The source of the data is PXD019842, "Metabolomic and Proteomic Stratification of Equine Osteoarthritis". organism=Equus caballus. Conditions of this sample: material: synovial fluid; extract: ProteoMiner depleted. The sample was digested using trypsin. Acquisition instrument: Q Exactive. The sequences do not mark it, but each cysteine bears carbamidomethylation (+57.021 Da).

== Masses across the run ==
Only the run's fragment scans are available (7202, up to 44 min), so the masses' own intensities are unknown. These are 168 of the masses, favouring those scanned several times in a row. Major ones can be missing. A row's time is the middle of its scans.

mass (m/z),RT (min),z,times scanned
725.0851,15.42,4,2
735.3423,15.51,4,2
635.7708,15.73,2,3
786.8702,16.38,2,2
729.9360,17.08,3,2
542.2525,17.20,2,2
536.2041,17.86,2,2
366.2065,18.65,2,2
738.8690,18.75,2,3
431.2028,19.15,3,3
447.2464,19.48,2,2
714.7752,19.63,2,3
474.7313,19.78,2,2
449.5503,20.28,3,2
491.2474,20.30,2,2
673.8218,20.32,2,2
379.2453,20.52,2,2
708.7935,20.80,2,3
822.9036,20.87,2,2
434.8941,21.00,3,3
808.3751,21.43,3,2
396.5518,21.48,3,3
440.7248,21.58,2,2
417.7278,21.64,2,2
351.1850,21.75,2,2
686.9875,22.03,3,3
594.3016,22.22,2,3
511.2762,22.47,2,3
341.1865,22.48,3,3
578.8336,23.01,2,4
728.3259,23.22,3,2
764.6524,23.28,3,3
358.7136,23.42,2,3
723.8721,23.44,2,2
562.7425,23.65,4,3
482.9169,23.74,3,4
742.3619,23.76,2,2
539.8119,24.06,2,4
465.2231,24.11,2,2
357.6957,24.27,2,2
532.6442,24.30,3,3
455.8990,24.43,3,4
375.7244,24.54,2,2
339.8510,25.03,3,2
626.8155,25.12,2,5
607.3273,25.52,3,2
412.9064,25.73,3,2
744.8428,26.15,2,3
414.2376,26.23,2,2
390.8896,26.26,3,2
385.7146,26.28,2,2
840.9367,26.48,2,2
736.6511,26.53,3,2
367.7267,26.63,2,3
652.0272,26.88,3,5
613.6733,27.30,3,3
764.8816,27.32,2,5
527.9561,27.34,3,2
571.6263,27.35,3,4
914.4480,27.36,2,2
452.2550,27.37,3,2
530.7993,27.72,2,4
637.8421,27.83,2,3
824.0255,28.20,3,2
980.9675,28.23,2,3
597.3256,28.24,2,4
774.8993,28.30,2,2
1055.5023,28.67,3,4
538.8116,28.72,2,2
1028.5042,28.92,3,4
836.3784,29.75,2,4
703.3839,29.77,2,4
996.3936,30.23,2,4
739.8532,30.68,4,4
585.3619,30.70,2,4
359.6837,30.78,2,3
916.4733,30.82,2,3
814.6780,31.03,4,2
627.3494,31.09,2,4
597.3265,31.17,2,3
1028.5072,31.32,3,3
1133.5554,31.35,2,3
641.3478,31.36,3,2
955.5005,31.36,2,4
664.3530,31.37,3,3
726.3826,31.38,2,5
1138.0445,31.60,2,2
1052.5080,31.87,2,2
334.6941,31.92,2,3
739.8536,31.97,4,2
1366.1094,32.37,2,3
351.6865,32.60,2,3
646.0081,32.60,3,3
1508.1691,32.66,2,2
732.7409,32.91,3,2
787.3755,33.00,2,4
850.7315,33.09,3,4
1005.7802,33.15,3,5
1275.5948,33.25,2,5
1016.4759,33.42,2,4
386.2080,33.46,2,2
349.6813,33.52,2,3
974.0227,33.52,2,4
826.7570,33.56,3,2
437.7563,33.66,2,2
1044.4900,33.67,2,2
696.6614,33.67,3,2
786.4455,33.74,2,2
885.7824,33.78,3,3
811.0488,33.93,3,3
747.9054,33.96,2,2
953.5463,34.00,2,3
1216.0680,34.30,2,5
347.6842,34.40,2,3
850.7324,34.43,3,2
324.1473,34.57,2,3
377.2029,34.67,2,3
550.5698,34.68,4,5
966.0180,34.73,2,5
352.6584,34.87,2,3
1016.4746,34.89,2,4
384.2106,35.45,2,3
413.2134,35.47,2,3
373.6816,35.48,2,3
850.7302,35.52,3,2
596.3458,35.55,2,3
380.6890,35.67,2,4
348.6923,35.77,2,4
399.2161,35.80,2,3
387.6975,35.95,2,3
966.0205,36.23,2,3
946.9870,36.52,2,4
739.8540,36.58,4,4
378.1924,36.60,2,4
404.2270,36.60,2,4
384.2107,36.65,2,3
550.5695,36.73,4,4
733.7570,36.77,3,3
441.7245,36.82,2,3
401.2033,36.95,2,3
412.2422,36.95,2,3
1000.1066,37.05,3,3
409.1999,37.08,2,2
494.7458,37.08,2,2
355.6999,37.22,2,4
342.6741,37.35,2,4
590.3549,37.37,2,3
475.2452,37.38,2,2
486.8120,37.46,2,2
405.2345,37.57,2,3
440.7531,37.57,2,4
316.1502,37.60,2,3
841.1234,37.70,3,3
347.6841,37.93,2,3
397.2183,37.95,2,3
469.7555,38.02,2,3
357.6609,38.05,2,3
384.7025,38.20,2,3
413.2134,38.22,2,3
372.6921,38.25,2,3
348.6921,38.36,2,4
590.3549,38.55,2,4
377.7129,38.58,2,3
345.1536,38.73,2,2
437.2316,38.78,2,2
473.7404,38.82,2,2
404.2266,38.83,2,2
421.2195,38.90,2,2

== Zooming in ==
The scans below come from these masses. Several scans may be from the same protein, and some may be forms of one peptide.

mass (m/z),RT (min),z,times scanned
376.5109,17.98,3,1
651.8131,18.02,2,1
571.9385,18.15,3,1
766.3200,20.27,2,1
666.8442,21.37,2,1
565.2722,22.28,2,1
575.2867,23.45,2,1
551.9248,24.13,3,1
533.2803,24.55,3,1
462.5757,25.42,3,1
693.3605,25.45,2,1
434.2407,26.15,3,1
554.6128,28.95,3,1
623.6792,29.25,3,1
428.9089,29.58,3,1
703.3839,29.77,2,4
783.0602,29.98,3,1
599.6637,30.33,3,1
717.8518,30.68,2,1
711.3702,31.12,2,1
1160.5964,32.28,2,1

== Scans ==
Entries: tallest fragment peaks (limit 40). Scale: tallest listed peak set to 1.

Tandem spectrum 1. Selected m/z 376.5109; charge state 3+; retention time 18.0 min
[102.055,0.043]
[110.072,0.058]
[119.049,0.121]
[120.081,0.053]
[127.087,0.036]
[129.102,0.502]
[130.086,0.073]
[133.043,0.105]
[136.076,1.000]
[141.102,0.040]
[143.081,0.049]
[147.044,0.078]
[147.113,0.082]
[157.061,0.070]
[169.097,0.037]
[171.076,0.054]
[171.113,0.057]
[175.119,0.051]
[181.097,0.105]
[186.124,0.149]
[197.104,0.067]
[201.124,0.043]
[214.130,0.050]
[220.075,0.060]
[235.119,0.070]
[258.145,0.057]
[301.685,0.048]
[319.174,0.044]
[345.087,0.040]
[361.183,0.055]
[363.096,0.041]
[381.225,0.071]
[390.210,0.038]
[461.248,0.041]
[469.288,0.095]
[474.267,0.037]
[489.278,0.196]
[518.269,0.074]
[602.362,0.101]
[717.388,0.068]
Proposed sequence: YCSDIGREK
Conf.: very strong, 99%
Also possible: nothing close
Annotated peaks: 102.06 -> imm(E), 129.10 -> y(1)-H2O, 130.09 -> y(1)-NH3, 133.04 -> imm(C(cam)), 136.08 -> imm(Y), 147.11 -> y(1), 171.11 -> internal IG, 214.13 -> internal GR, 258.15 -> y(2)-H2O, 301.69 -> y(5)++, 345.09 -> internal CSD-H2O, 363.10 -> internal CSD, 489.28 -> y(4), 602.36 -> y(5), 717.39 -> y(6)

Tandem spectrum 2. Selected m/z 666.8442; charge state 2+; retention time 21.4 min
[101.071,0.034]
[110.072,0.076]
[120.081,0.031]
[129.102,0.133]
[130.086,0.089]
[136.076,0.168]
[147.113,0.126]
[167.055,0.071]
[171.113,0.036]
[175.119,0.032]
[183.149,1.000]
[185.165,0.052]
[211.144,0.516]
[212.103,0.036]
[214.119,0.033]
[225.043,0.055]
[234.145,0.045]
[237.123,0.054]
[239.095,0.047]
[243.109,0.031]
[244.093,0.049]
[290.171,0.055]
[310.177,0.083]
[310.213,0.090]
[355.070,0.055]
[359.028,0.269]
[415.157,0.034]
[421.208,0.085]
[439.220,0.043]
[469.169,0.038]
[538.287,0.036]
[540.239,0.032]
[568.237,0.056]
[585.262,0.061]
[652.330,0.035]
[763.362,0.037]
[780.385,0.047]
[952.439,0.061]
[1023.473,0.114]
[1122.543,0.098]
Proposed sequence: PIVAGDQNVEYK
Conf.: very strong, 99%
Also possible: nothing close
Annotated peaks: 101.07 -> imm(Q), 129.10 -> y(1)-H2O, 130.09 -> y(1)-NH3, 136.08 -> imm(Y), 147.11 -> y(1), 171.11 -> internal VA, 183.15 -> a(2), 211.14 -> b(2), 214.12 -> internal NV, 243.11 -> internal QN, 244.09 -> internal DQ, 310.18 -> y(2), 310.21 -> b(3), 415.16 -> internal GDQN, 421.21 -> y(3)-H2O, 439.22 -> y(3), 538.29 -> y(4), 652.33 -> y(5), 763.36 -> y(6)-NH3, 780.39 -> y(6), 952.44 -> y(8), 1023.47 -> y(9), 1122.54 -> y(10)

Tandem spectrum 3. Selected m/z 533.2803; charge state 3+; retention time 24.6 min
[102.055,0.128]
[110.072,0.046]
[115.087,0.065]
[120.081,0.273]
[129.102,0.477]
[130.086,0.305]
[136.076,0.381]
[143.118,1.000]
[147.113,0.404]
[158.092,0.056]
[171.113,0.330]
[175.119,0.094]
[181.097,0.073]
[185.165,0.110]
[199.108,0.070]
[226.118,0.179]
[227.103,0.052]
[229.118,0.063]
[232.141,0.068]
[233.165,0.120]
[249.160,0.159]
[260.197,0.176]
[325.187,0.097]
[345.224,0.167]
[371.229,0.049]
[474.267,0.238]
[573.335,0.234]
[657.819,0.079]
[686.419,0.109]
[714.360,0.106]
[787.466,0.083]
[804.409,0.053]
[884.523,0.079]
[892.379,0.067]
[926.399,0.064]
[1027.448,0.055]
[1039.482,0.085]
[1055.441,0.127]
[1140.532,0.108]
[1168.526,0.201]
Proposed sequence: AVLYNYREAEELK
Conf.: strong, 90%
Also possible: nothing close
Annotated peaks: 102.06 -> imm(E), 129.10 -> y(1)-H2O, 130.09 -> y(1)-NH3, 136.08 -> imm(Y), 143.12 -> a(2), 147.11 -> y(1), 171.11 -> b(2), 260.20 -> y(2), 371.23 -> y(3)-H2O, 657.82 -> y(10)++, 714.36 -> y(11)++
Apparently also in the isolation window: KAPQVSTPTLVEIGR, 3+, precursor 532.64. Ions: 175.12 -> y(1), 232.14 -> y(2), 345.22 -> y(3), 474.27 -> y(4), 573.34 -> y(5), 686.42 -> y(6), 787.47 -> y(7), 884.52 -> y(8)

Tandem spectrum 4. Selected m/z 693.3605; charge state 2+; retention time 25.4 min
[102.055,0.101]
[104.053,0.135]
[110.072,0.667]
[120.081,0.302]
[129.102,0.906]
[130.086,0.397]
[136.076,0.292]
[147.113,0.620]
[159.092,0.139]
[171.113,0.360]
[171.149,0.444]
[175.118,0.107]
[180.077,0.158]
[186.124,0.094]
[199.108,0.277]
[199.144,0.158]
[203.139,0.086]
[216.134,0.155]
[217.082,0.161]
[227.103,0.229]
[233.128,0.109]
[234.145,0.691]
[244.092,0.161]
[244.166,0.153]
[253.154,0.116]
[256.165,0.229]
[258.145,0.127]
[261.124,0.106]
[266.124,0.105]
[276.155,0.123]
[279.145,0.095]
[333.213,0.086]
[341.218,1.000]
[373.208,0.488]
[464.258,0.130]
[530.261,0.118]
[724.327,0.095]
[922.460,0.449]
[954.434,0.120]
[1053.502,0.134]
Proposed sequence: VVGAHSLEEMVSK
Conf.: very strong, 99%
Also possible: nothing close
Annotated peaks: 102.06 -> imm(E), 104.05 -> imm(M), 110.07 -> imm(H), 129.10 -> y(1)-H2O, 130.09 -> y(1)-NH3, 147.11 -> y(1), 171.15 -> a(2), 199.14 -> b(2), 216.13 -> y(2)-H2O, 234.15 -> y(2), 256.17 -> b(3), 266.12 -> internal GAH, 333.21 -> y(3), 464.26 -> b(5), 530.26 -> y(9)++, 922.46 -> b(9), 1053.50 -> b(10)

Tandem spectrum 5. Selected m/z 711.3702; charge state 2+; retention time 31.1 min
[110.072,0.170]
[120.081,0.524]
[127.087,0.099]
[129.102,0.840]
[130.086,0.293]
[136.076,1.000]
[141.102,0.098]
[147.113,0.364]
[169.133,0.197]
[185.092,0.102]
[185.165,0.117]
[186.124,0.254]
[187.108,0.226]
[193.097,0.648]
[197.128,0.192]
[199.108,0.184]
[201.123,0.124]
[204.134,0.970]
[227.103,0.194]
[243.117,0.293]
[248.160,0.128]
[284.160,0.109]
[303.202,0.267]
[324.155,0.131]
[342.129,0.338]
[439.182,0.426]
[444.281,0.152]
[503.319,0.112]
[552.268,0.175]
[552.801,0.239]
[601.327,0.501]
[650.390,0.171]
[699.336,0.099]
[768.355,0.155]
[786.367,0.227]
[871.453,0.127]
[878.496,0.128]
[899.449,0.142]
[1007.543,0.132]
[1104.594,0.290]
Proposed sequence: GYPPEDIFSLVGK
Conf.: very strong, 99%
Also possible: nothing close
Annotated peaks: 120.08 -> imm(F), 129.10 -> y(1)-H2O, 130.09 -> y(1)-NH3, 136.08 -> imm(Y), 147.11 -> y(1), 186.12 -> y(2)-H2O, 187.11 -> y(2)-NH3, 193.10 -> a(2), 199.11 -> internal PE-CO, 201.12 -> internal SL, 204.13 -> y(2), 227.10 -> internal PE, 303.20 -> y(3), 324.16 -> internal PPE, 342.13 -> internal PED, 439.18 -> internal PPED, 503.32 -> y(5), 552.27 -> internal PPEDI, 552.80 -> y(10)++, 601.33 -> y(11)++, 650.39 -> y(6), 699.34 -> internal PPEDIF, 878.50 -> y(8), 1007.54 -> y(9), 1104.59 -> y(10)

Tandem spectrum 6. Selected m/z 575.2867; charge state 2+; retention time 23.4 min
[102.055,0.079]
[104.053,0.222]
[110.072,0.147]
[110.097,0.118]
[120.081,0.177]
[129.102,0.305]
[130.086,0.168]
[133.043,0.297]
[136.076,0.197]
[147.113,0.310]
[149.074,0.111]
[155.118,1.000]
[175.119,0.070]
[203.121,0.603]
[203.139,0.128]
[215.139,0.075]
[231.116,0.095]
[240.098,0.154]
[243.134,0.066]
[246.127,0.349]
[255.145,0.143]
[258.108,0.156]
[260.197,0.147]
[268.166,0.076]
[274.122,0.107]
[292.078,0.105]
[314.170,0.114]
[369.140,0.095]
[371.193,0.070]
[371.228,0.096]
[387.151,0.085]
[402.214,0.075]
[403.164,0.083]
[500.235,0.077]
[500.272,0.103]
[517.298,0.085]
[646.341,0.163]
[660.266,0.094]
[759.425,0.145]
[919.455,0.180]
Proposed sequence: VMCIEQEIK
Conf.: very strong, 99%
Also possible: nothing close
Annotated peaks: 102.06 -> imm(E), 104.05 -> imm(M), 129.10 -> y(1)-H2O, 130.09 -> y(1)-NH3, 133.04 -> imm(C(cam)), 147.11 -> y(1), 203.12 -> a(2), 231.12 -> b(2), 260.20 -> y(2), 369.14 -> internal EQE-H2O, 371.19 -> internal IEQ, 371.23 -> y(3)-H2O, 387.15 -> internal EQE, 403.16 -> internal CIE, 500.24 -> internal IEQE, 500.27 -> y(4)-NH3, 517.30 -> y(4), 646.34 -> y(5), 759.43 -> y(6), 919.46 -> y(7)

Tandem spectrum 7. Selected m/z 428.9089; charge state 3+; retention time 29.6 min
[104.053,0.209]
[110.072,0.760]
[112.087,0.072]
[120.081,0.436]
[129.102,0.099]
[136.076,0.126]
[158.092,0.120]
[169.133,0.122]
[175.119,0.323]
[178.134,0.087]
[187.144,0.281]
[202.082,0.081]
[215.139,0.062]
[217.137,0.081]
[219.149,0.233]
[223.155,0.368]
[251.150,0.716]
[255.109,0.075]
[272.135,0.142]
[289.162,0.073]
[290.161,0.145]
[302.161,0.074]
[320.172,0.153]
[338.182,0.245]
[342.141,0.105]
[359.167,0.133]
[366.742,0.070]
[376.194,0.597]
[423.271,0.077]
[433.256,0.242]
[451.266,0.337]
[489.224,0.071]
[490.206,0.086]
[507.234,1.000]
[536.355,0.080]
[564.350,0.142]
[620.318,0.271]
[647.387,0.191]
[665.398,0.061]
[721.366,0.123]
Proposed sequence: HLSLLTIMSNR
Conf.: very strong, 99%
Also possible: nothing close
Annotated peaks: 104.05 -> imm(M), 110.07 -> imm(H), 112.09 -> imm(R-NH3), 158.09 -> y(1)-NH3, 175.12 -> y(1), 187.14 -> internal LT-CO, 202.08 -> internal SN, 215.14 -> internal LT, 223.16 -> a(2), 251.15 -> b(2), 272.14 -> y(2)-NH3, 289.16 -> y(2), 320.17 -> b(3)-H2O, 338.18 -> b(3), 359.17 -> y(3)-NH3, 376.19 -> y(3), 423.27 -> a(4), 433.26 -> b(4)-H2O, 451.27 -> b(4), 489.22 -> y(4)-H2O, 490.21 -> y(4)-NH3, 507.23 -> y(4), 536.36 -> a(5), 564.35 -> b(5), 620.32 -> y(5), 647.39 -> b(6)-H2O, 665.40 -> b(6), 721.37 -> y(6)

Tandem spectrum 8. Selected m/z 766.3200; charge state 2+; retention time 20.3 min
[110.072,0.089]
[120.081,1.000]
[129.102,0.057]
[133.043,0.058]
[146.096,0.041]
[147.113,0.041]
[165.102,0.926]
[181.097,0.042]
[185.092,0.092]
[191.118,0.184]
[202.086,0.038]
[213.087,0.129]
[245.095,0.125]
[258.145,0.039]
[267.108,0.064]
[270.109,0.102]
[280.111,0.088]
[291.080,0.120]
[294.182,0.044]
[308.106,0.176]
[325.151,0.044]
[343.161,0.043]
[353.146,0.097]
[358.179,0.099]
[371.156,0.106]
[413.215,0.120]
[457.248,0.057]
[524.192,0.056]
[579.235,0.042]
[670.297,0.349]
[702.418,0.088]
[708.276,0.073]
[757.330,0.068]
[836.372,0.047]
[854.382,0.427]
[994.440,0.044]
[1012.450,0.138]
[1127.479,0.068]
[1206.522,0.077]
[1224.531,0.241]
Proposed sequence: FCPDGTPSPCHEK
Conf.: very strong, 99%
Also possible: nothing close
Annotated peaks: 110.07 -> imm(H), 120.08 -> imm(F), 129.10 -> y(1)-H2O, 133.04 -> imm(C(cam)), 147.11 -> y(1), 185.09 -> internal PS, 213.09 -> internal PD, 258.15 -> y(2)-H2O, 267.11 -> internal HE, 270.11 -> internal PDG, 280.11 -> a(2), 308.11 -> b(2), 343.16 -> internal GTPS, 371.16 -> internal PDGT, 413.22 -> y(3), 524.19 -> internal PCHE, 579.24 -> internal PSPCH, 670.30 -> y(5), 708.28 -> internal PSPCHE, 757.33 -> y(6), 836.37 -> y(7)-H2O, 854.38 -> y(7), 994.44 -> y(9)-H2O, 1012.45 -> y(9), 1127.48 -> y(10), 1206.52 -> y(11)-H2O, 1224.53 -> y(11)

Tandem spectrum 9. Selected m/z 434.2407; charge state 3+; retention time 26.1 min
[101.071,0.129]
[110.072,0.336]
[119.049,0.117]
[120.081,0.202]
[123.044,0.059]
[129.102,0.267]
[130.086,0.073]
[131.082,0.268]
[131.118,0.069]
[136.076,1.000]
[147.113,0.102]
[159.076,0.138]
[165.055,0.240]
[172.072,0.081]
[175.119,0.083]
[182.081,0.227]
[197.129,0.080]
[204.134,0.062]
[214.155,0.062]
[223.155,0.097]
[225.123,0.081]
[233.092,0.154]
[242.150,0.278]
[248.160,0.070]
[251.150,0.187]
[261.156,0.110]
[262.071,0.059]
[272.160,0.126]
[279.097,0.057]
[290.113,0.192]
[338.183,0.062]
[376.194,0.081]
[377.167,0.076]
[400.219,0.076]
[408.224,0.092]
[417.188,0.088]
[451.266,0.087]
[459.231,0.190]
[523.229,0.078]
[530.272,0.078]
Relative to scan 7, the neutral mass is about 16.00 Da heavier. The peaks in common include that scan's b(2), b(3), b(4), y(1) and y(3). Shifted by that mass: scan 7's y(4) to 523.23.
Proposed sequence: HLSLLTIM(ox)SNR
Conf.: very strong, 99%
Also possible: nothing close
Annotated peaks: 110.07 -> imm(H), 175.12 -> y(1), 223.16 -> a(2), 251.15 -> b(2), 338.18 -> b(3), 376.19 -> y(3), 451.27 -> b(4), 459.23 -> y(4)-CH4SO, 523.23 -> y(4)

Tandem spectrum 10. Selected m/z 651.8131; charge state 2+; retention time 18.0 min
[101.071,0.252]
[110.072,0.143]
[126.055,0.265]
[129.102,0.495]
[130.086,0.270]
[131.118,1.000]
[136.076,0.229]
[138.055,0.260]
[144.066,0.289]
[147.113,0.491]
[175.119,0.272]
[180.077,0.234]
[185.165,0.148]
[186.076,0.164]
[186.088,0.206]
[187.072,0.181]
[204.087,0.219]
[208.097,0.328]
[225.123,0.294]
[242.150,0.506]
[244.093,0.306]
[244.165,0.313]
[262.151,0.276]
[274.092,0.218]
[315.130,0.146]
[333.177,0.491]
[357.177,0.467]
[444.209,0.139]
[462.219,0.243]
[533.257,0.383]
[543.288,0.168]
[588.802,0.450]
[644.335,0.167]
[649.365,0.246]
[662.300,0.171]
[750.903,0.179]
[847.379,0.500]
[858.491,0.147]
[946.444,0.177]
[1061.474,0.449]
Proposed sequence: LQDVGQEAEGEK
Conf.: very strong, 99%
Also possible: nothing close
Annotated peaks: 101.07 -> imm(Q), 129.10 -> y(1)-H2O, 130.09 -> y(1)-NH3, 147.11 -> y(1), 225.12 -> b(2)-NH3, 242.15 -> b(2), 315.13 -> internal GQE, 333.18 -> y(3), 357.18 -> b(3), 444.21 -> y(4)-H2O, 462.22 -> y(4), 533.26 -> y(5), 662.30 -> y(6), 847.38 -> y(8), 946.44 -> y(9), 1061.47 -> y(10)

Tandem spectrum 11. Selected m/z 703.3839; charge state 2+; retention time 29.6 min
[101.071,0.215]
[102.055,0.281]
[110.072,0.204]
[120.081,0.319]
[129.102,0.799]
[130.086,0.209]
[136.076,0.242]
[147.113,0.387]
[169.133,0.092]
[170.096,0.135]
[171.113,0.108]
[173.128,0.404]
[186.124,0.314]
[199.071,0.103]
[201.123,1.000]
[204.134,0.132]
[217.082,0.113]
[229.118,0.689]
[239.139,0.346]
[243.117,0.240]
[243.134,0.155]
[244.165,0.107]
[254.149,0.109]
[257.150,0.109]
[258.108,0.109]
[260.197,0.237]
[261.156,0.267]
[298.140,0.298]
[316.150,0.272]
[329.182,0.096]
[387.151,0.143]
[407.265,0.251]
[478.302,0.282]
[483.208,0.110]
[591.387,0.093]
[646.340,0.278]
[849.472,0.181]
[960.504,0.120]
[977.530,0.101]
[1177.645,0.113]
Proposed sequence: VESLQEEIAFLK
Conf.: very strong, 99%
Also possible: nothing close
Annotated peaks: 101.07 -> imm(Q), 102.06 -> imm(E), 120.08 -> imm(F), 129.10 -> y(1)-H2O, 130.09 -> y(1)-NH3, 147.11 -> y(1), 199.07 -> internal ES-H2O, 201.12 -> a(2), 217.08 -> internal ES, 229.12 -> b(2), 243.13 -> internal EI, 258.11 -> internal QE, 260.20 -> y(2), 298.14 -> b(3)-H2O, 316.15 -> b(3), 329.18 -> internal SLQ, 387.15 -> internal QEE, 407.27 -> y(3), 478.30 -> y(4), 591.39 -> y(5), 849.47 -> y(7), 960.50 -> y(8)-NH3, 977.53 -> y(8), 1177.65 -> y(10)

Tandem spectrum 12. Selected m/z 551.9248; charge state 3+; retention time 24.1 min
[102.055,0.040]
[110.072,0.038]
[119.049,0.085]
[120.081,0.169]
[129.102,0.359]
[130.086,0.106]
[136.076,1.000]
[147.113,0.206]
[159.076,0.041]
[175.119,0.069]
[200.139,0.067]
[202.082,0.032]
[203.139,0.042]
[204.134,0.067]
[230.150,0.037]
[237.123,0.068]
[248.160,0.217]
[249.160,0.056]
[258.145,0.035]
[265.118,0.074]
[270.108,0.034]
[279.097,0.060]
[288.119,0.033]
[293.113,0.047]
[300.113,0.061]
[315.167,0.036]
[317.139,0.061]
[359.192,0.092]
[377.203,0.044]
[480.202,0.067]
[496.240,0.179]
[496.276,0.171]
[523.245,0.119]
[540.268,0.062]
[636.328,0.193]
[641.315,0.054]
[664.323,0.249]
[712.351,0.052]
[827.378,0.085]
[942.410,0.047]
Proposed sequence: CRYALYDATYETK
Conf.: very strong, 99%
Also possible: nothing close
Annotated peaks: 102.06 -> imm(E), 129.10 -> y(1)-H2O, 130.09 -> y(1)-NH3, 136.08 -> imm(Y), 147.11 -> y(1), 230.15 -> y(2)-H2O, 237.12 -> internal TY-CO, 248.16 -> y(2), 265.12 -> internal TY, 270.11 -> internal DAT-H2O, 279.10 -> internal YD, 288.12 -> internal DAT, 293.11 -> internal YE, 300.11 -> b(2)-NH3, 317.14 -> b(2), 359.19 -> y(3)-H2O, 377.20 -> y(3), 480.20 -> b(3), 523.25 -> y(4)-NH3, 540.27 -> y(4), 636.33 -> a(5), 641.32 -> y(5), 664.32 -> b(5), 712.35 -> y(6), 827.38 -> precursor++, 942.41 -> b(7)

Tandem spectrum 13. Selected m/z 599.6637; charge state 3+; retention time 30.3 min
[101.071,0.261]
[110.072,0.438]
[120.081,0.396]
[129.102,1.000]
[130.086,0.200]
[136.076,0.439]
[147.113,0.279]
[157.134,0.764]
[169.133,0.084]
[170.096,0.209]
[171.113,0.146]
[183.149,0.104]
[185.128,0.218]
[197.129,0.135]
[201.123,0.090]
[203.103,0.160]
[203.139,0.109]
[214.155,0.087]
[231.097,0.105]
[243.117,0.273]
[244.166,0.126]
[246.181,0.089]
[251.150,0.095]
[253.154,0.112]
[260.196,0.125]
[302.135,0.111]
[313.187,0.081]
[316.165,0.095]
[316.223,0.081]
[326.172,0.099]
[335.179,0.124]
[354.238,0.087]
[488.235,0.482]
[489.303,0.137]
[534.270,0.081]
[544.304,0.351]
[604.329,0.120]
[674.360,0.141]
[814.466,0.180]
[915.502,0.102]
Proposed sequence: ALQLLHCFPLDTQLK
Conf.: very strong, 99%
Also possible: nothing close
Annotated peaks: 101.07 -> imm(Q), 110.07 -> imm(H), 120.08 -> imm(F), 129.10 -> y(1)-H2O, 130.09 -> y(1)-NH3, 147.11 -> y(1), 157.13 -> a(2), 185.13 -> b(2), 260.20 -> y(2), 313.19 -> b(3), 326.17 -> internal PLD, 489.30 -> y(4), 604.33 -> y(5), 814.47 -> y(7)

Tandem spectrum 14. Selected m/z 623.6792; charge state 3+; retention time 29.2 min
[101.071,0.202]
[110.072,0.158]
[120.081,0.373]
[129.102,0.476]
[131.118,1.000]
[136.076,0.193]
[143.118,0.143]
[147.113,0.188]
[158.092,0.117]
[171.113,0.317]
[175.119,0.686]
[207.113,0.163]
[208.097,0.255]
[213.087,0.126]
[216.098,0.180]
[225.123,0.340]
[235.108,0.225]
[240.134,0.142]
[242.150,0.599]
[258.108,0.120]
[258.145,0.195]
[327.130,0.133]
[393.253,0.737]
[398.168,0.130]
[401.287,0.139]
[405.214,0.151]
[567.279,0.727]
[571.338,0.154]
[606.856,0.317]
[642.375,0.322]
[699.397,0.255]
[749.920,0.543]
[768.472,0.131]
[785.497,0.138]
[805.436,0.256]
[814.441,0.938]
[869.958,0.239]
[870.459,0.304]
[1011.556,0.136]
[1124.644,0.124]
Proposed sequence: LQETNAALQDVRELLR
Conf.: very strong, 99%
Also possible: nothing close
Annotated peaks: 101.07 -> imm(Q), 158.09 -> y(1)-NH3, 175.12 -> y(1), 216.10 -> internal TN, 225.12 -> b(2)-NH3, 242.15 -> b(2), 258.11 -> internal QE, 393.25 -> y(6)++, 401.29 -> y(3), 571.34 -> y(9)++, 606.86 -> y(10)++, 642.38 -> y(11)++, 699.40 -> y(12)++, 749.92 -> y(13)++, 768.47 -> y(6)-NH3, 785.50 -> y(6), 805.44 -> y(14)-H2O++, 814.44 -> y(14)++, 869.96 -> y(15)-NH3++, 870.46 -> y(15)-NH3++ 13C, 1011.56 -> y(8)-NH3, 1124.64 -> y(9)-NH3

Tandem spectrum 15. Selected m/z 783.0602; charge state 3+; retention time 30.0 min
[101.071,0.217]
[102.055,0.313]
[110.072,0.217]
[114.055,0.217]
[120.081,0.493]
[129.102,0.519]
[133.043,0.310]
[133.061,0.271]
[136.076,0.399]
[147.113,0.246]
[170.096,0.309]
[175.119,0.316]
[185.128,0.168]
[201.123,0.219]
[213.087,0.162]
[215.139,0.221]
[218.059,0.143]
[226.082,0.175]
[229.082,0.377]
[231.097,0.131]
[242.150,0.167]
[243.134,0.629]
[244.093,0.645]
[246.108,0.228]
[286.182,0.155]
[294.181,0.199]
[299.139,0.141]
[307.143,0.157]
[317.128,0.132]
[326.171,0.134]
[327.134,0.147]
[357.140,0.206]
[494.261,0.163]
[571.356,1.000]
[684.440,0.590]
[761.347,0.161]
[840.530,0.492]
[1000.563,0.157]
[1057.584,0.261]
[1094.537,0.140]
Proposed sequence: LSLQNCCLTEAGCGVLPSVLR
Conf.: strong, 90%
Also possible: nothing close
Annotated peaks: 101.07 -> imm(Q), 102.06 -> imm(E), 133.04 -> imm(C(cam)), 175.12 -> y(1), 201.12 -> b(2), 286.18 -> y(5)++, 317.13 -> internal CGV, 571.36 -> y(5), 684.44 -> y(6), 840.53 -> y(8), 1000.56 -> y(9), 1057.58 -> y(10)

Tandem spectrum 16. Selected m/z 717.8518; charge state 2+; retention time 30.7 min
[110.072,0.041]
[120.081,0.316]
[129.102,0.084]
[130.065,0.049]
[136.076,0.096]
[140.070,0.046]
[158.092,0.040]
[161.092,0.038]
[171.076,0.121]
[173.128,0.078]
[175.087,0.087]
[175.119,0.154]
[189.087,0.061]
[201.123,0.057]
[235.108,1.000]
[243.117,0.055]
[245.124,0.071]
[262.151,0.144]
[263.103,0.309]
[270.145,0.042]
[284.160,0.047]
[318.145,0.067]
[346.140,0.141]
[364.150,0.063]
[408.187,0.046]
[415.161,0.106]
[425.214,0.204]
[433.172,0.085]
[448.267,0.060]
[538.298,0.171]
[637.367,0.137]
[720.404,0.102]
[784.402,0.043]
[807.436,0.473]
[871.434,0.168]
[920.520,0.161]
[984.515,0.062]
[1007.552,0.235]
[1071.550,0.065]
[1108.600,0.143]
Proposed sequence: DFTSLSM(ox)VLYSR
Conf.: very strong, 99%
Also possible: nothing close
Annotated peaks: 120.08 -> imm(F), 136.08 -> imm(Y), 158.09 -> y(1)-NH3, 161.09 -> internal TS-CO, 171.08 -> internal TS-H2O, 173.13 -> internal SL-CO, 175.12 -> y(1), 189.09 -> internal TS, 201.12 -> internal SL, 235.11 -> a(2), 245.12 -> y(2)-NH3, 262.15 -> y(2), 263.10 -> b(2), 346.14 -> b(3)-H2O, 364.15 -> b(3), 408.19 -> y(3)-NH3, 425.21 -> y(3), 433.17 -> b(4)-H2O, 538.30 -> y(4), 637.37 -> y(5), 720.40 -> y(6)-CH4SO, 784.40 -> y(6), 807.44 -> y(7)-CH4SO, 871.43 -> y(7), 920.52 -> y(8)-CH4SO, 984.52 -> y(8), 1007.55 -> y(9)-CH4SO, 1071.55 -> y(9), 1108.60 -> y(10)-CH4SO

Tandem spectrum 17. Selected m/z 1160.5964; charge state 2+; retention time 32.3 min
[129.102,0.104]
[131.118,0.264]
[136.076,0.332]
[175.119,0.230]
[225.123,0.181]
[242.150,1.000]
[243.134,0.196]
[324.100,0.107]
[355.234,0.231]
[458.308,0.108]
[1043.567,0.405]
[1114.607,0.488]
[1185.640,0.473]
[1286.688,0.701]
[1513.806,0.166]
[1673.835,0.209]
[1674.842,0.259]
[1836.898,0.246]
Proposed sequence: LQLEYCNLTAASCGPLAAVLR
Conf.: very strong, 99%
Also possible: nothing close
Annotated peaks: 136.08 -> imm(Y), 175.12 -> y(1), 225.12 -> b(2)-NH3, 242.15 -> b(2), 243.13 -> internal LE, 324.10 -> internal YC, 355.23 -> b(3), 458.31 -> y(4), 1043.57 -> y(10), 1114.61 -> y(11), 1185.64 -> y(12), 1286.69 -> y(13), 1513.81 -> y(15), 1673.84 -> y(16), 1674.84 -> y(16) 13C, 1836.90 -> y(17)

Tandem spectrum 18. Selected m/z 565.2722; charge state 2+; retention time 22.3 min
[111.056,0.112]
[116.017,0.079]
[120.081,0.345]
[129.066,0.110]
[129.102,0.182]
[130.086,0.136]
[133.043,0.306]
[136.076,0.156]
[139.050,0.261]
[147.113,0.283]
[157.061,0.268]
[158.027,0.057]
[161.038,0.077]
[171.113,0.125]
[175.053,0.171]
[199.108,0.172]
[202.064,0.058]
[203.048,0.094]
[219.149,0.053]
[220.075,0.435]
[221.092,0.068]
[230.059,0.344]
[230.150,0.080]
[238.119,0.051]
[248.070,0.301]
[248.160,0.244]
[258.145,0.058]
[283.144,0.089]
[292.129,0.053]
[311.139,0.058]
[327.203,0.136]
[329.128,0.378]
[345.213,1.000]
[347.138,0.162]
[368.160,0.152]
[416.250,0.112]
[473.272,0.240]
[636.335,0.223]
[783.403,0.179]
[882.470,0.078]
Proposed sequence: CSVFYGAPTK
Conf.: very strong, 99%
Also possible: nothing close
Annotated peaks: 120.08 -> imm(F), 129.07 -> internal GA, 129.10 -> y(1)-H2O, 130.09 -> y(1)-NH3, 133.04 -> a(1), 136.08 -> imm(Y), 147.11 -> y(1), 171.11 -> internal PT-CO, 199.11 -> internal PT, 220.08 -> a(2), 221.09 -> internal YG, 230.06 -> b(2)-H2O, 230.15 -> y(2)-H2O, 248.07 -> b(2), 248.16 -> y(2), 283.14 -> internal FY-CO, 292.13 -> internal YGA, 311.14 -> internal FY, 327.20 -> y(3)-H2O, 329.13 -> b(3)-H2O, 345.21 -> y(3), 347.14 -> b(3), 368.16 -> internal FYG, 416.25 -> y(4), 473.27 -> y(5), 636.34 -> y(6), 783.40 -> y(7), 882.47 -> y(8)

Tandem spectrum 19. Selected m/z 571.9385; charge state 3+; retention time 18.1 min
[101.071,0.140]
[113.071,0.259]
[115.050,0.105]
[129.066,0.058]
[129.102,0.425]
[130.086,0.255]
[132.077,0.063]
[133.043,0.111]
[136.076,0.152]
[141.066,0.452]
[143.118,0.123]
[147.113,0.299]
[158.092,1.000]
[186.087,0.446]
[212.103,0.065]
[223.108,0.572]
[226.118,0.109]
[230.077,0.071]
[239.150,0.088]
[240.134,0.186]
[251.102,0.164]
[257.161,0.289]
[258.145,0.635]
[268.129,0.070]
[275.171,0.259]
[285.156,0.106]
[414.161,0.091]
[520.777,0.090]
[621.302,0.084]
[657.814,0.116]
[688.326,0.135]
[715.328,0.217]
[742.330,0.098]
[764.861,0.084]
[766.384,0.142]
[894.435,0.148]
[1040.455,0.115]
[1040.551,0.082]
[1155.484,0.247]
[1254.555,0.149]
Proposed sequence: NAVDNCPRVPNSDQK
Conf.: very strong, 99%
Also possible: nothing close
Annotated peaks: 101.07 -> imm(Q), 129.10 -> y(1)-H2O, 130.09 -> y(1)-NH3, 133.04 -> imm(C(cam)), 147.11 -> y(1), 158.09 -> a(2), 186.09 -> b(2), 212.10 -> internal PN, 230.08 -> internal DN, 257.16 -> a(3), 258.15 -> y(2)-NH3, 268.13 -> b(3)-NH3, 275.17 -> y(2), 285.16 -> b(3), 414.16 -> internal PNSD, 520.78 -> y(9)++, 657.81 -> y(11)++, 688.33 -> y(6), 715.33 -> y(12)++, 764.86 -> y(13)++, 1040.55 -> y(9)

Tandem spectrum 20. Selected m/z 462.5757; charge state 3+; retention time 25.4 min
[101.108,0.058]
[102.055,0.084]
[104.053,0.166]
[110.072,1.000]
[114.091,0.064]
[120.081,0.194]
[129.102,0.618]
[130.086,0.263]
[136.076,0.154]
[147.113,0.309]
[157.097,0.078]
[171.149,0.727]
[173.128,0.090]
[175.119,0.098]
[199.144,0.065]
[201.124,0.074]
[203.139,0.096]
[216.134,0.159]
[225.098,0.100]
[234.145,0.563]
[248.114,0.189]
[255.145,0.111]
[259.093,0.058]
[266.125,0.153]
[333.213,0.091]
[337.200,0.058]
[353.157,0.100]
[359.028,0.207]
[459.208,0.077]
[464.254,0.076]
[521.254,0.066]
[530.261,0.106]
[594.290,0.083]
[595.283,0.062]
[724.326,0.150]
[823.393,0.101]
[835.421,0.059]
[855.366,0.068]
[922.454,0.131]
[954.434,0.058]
The same neutral mass as scan 4, at another charge and at about the same time. Recurring here: that scan's b(2), y(1), y(2), y(3) and y(9)++.
Proposed sequence: VVGAHSLEEMVSK
Conf.: very strong, 99%
Also possible: nothing close
Annotated peaks: 101.11 -> imm(K), 102.06 -> imm(E), 104.05 -> imm(M), 110.07 -> imm(H), 129.10 -> y(1)-H2O, 130.09 -> y(1)-NH3, 147.11 -> y(1), 157.10 -> internal VG, 171.15 -> a(2), 173.13 -> internal SL-CO, 199.14 -> b(2), 201.12 -> internal SL, 216.13 -> y(2)-H2O, 225.10 -> internal HS, 234.15 -> y(2), 259.09 -> internal EE, 266.13 -> internal GAH, 333.21 -> y(3), 353.16 -> y(6)-NH3++, 459.21 -> internal SLEE, 521.25 -> y(9)-H2O++, 530.26 -> y(9)++, 594.29 -> y(11)++, 835.42 -> y(7)

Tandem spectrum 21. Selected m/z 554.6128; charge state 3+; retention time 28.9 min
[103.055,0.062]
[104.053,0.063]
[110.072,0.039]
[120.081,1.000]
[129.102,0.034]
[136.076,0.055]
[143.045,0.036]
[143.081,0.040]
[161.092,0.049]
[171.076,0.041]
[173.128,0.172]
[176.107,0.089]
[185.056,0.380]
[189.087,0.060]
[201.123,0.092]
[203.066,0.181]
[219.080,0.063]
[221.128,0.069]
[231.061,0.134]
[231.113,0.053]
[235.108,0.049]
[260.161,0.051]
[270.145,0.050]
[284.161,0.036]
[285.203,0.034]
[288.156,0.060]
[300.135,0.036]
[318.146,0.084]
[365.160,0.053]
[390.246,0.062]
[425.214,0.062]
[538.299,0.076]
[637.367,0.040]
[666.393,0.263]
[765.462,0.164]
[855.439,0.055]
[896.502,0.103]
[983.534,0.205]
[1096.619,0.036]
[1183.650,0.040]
Proposed sequence: DDFTSLSMVLYSRK
Conf.: very strong, 99%
Also possible: nothing close
Annotated peaks: 104.05 -> imm(M), 120.08 -> imm(F), 129.10 -> y(1)-H2O, 136.08 -> imm(Y), 161.09 -> internal TS-CO, 171.08 -> internal TS-H2O, 173.13 -> internal SL-CO, 189.09 -> internal TS, 201.12 -> internal SL, 203.07 -> a(2), 219.08 -> internal SM, 231.06 -> b(2), 270.15 -> internal SLS-H2O, 285.20 -> y(2)-H2O, 288.16 -> internal SLS, 318.15 -> internal SMV, 390.25 -> y(3), 666.39 -> y(5), 765.46 -> y(6), 896.50 -> y(7), 983.53 -> y(8), 1096.62 -> y(9), 1183.65 -> y(10)

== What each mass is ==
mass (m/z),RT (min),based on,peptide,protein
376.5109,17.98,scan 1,YCSDIGREK,Interferon-induced very large GTPase 1 (A0A3Q2GUH9)
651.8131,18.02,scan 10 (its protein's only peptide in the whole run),LQDVGQEAEGEK,Interferon induced protein with tetratricopeptide repeats 1 (A0A3Q2LU07) (rests on one peptide)
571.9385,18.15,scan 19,NAVDNCPRVPNSDQK,COMP
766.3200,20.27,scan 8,FCPDGTPSPCHEK,COMP
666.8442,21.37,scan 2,PIVAGDQNVEYK,FHL1
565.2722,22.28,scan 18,CSVFYGAPTK,C4a anaphylatoxin (A0A9L0R7H5)
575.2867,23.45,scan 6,VMCIEQEIK,STAT1
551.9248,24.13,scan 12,CRYALYDATYETK,CFL1
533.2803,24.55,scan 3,AVLYNYREAEELK,Complement C3 (A0A9L0RG95)
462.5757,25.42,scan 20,VVGAHSLEEMVSK,PGD
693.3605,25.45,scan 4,VVGAHSLEEMVSK,PGD
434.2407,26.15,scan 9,HLSLLTIM(ox)SNR,Vitamin D-binding protein (F6T0P6)
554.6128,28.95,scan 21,DDFTSLSMVLYSRK,Vitamin D-binding protein (F6T0P6)
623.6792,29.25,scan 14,LQETNAALQDVRELLR,COMP
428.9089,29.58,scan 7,HLSLLTIMSNR,Vitamin D-binding protein (F6T0P6)
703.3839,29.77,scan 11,VESLQEEIAFLK,VIM
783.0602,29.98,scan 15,LSLQNCCLTEAGCGVLPSVLR,RNH1
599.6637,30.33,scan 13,ALQLLHCFPLDTQLK,UBA6
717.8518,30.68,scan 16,DFTSLSM(ox)VLYSR,Vitamin D-binding protein (F6T0P6)
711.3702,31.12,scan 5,GYPPEDIFSLVGK,NANS
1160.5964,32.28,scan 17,LQLEYCNLTAASCGPLAAVLR,RNH1

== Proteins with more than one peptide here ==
- Scans 7, 9, 16 and 21: 3 peptides of Vitamin D-binding protein (GC, F6T0P6). These scans cover residues 52-65 and 222-232 of its 488 residues.
- Scans 8, 14 and 19: 3 peptides of Cartilage oligomeric matrix protein (COMP, F6U3D3). These scans cover residues 43-58, 232-244 and 386-400 of its 761 residues.
- Scans 15 and 17: 2 peptides of Ribonuclease inhibitor (RNH1, A0A3Q2GW51). These scans cover residues 312-332 and 369-389 of its 683 residues.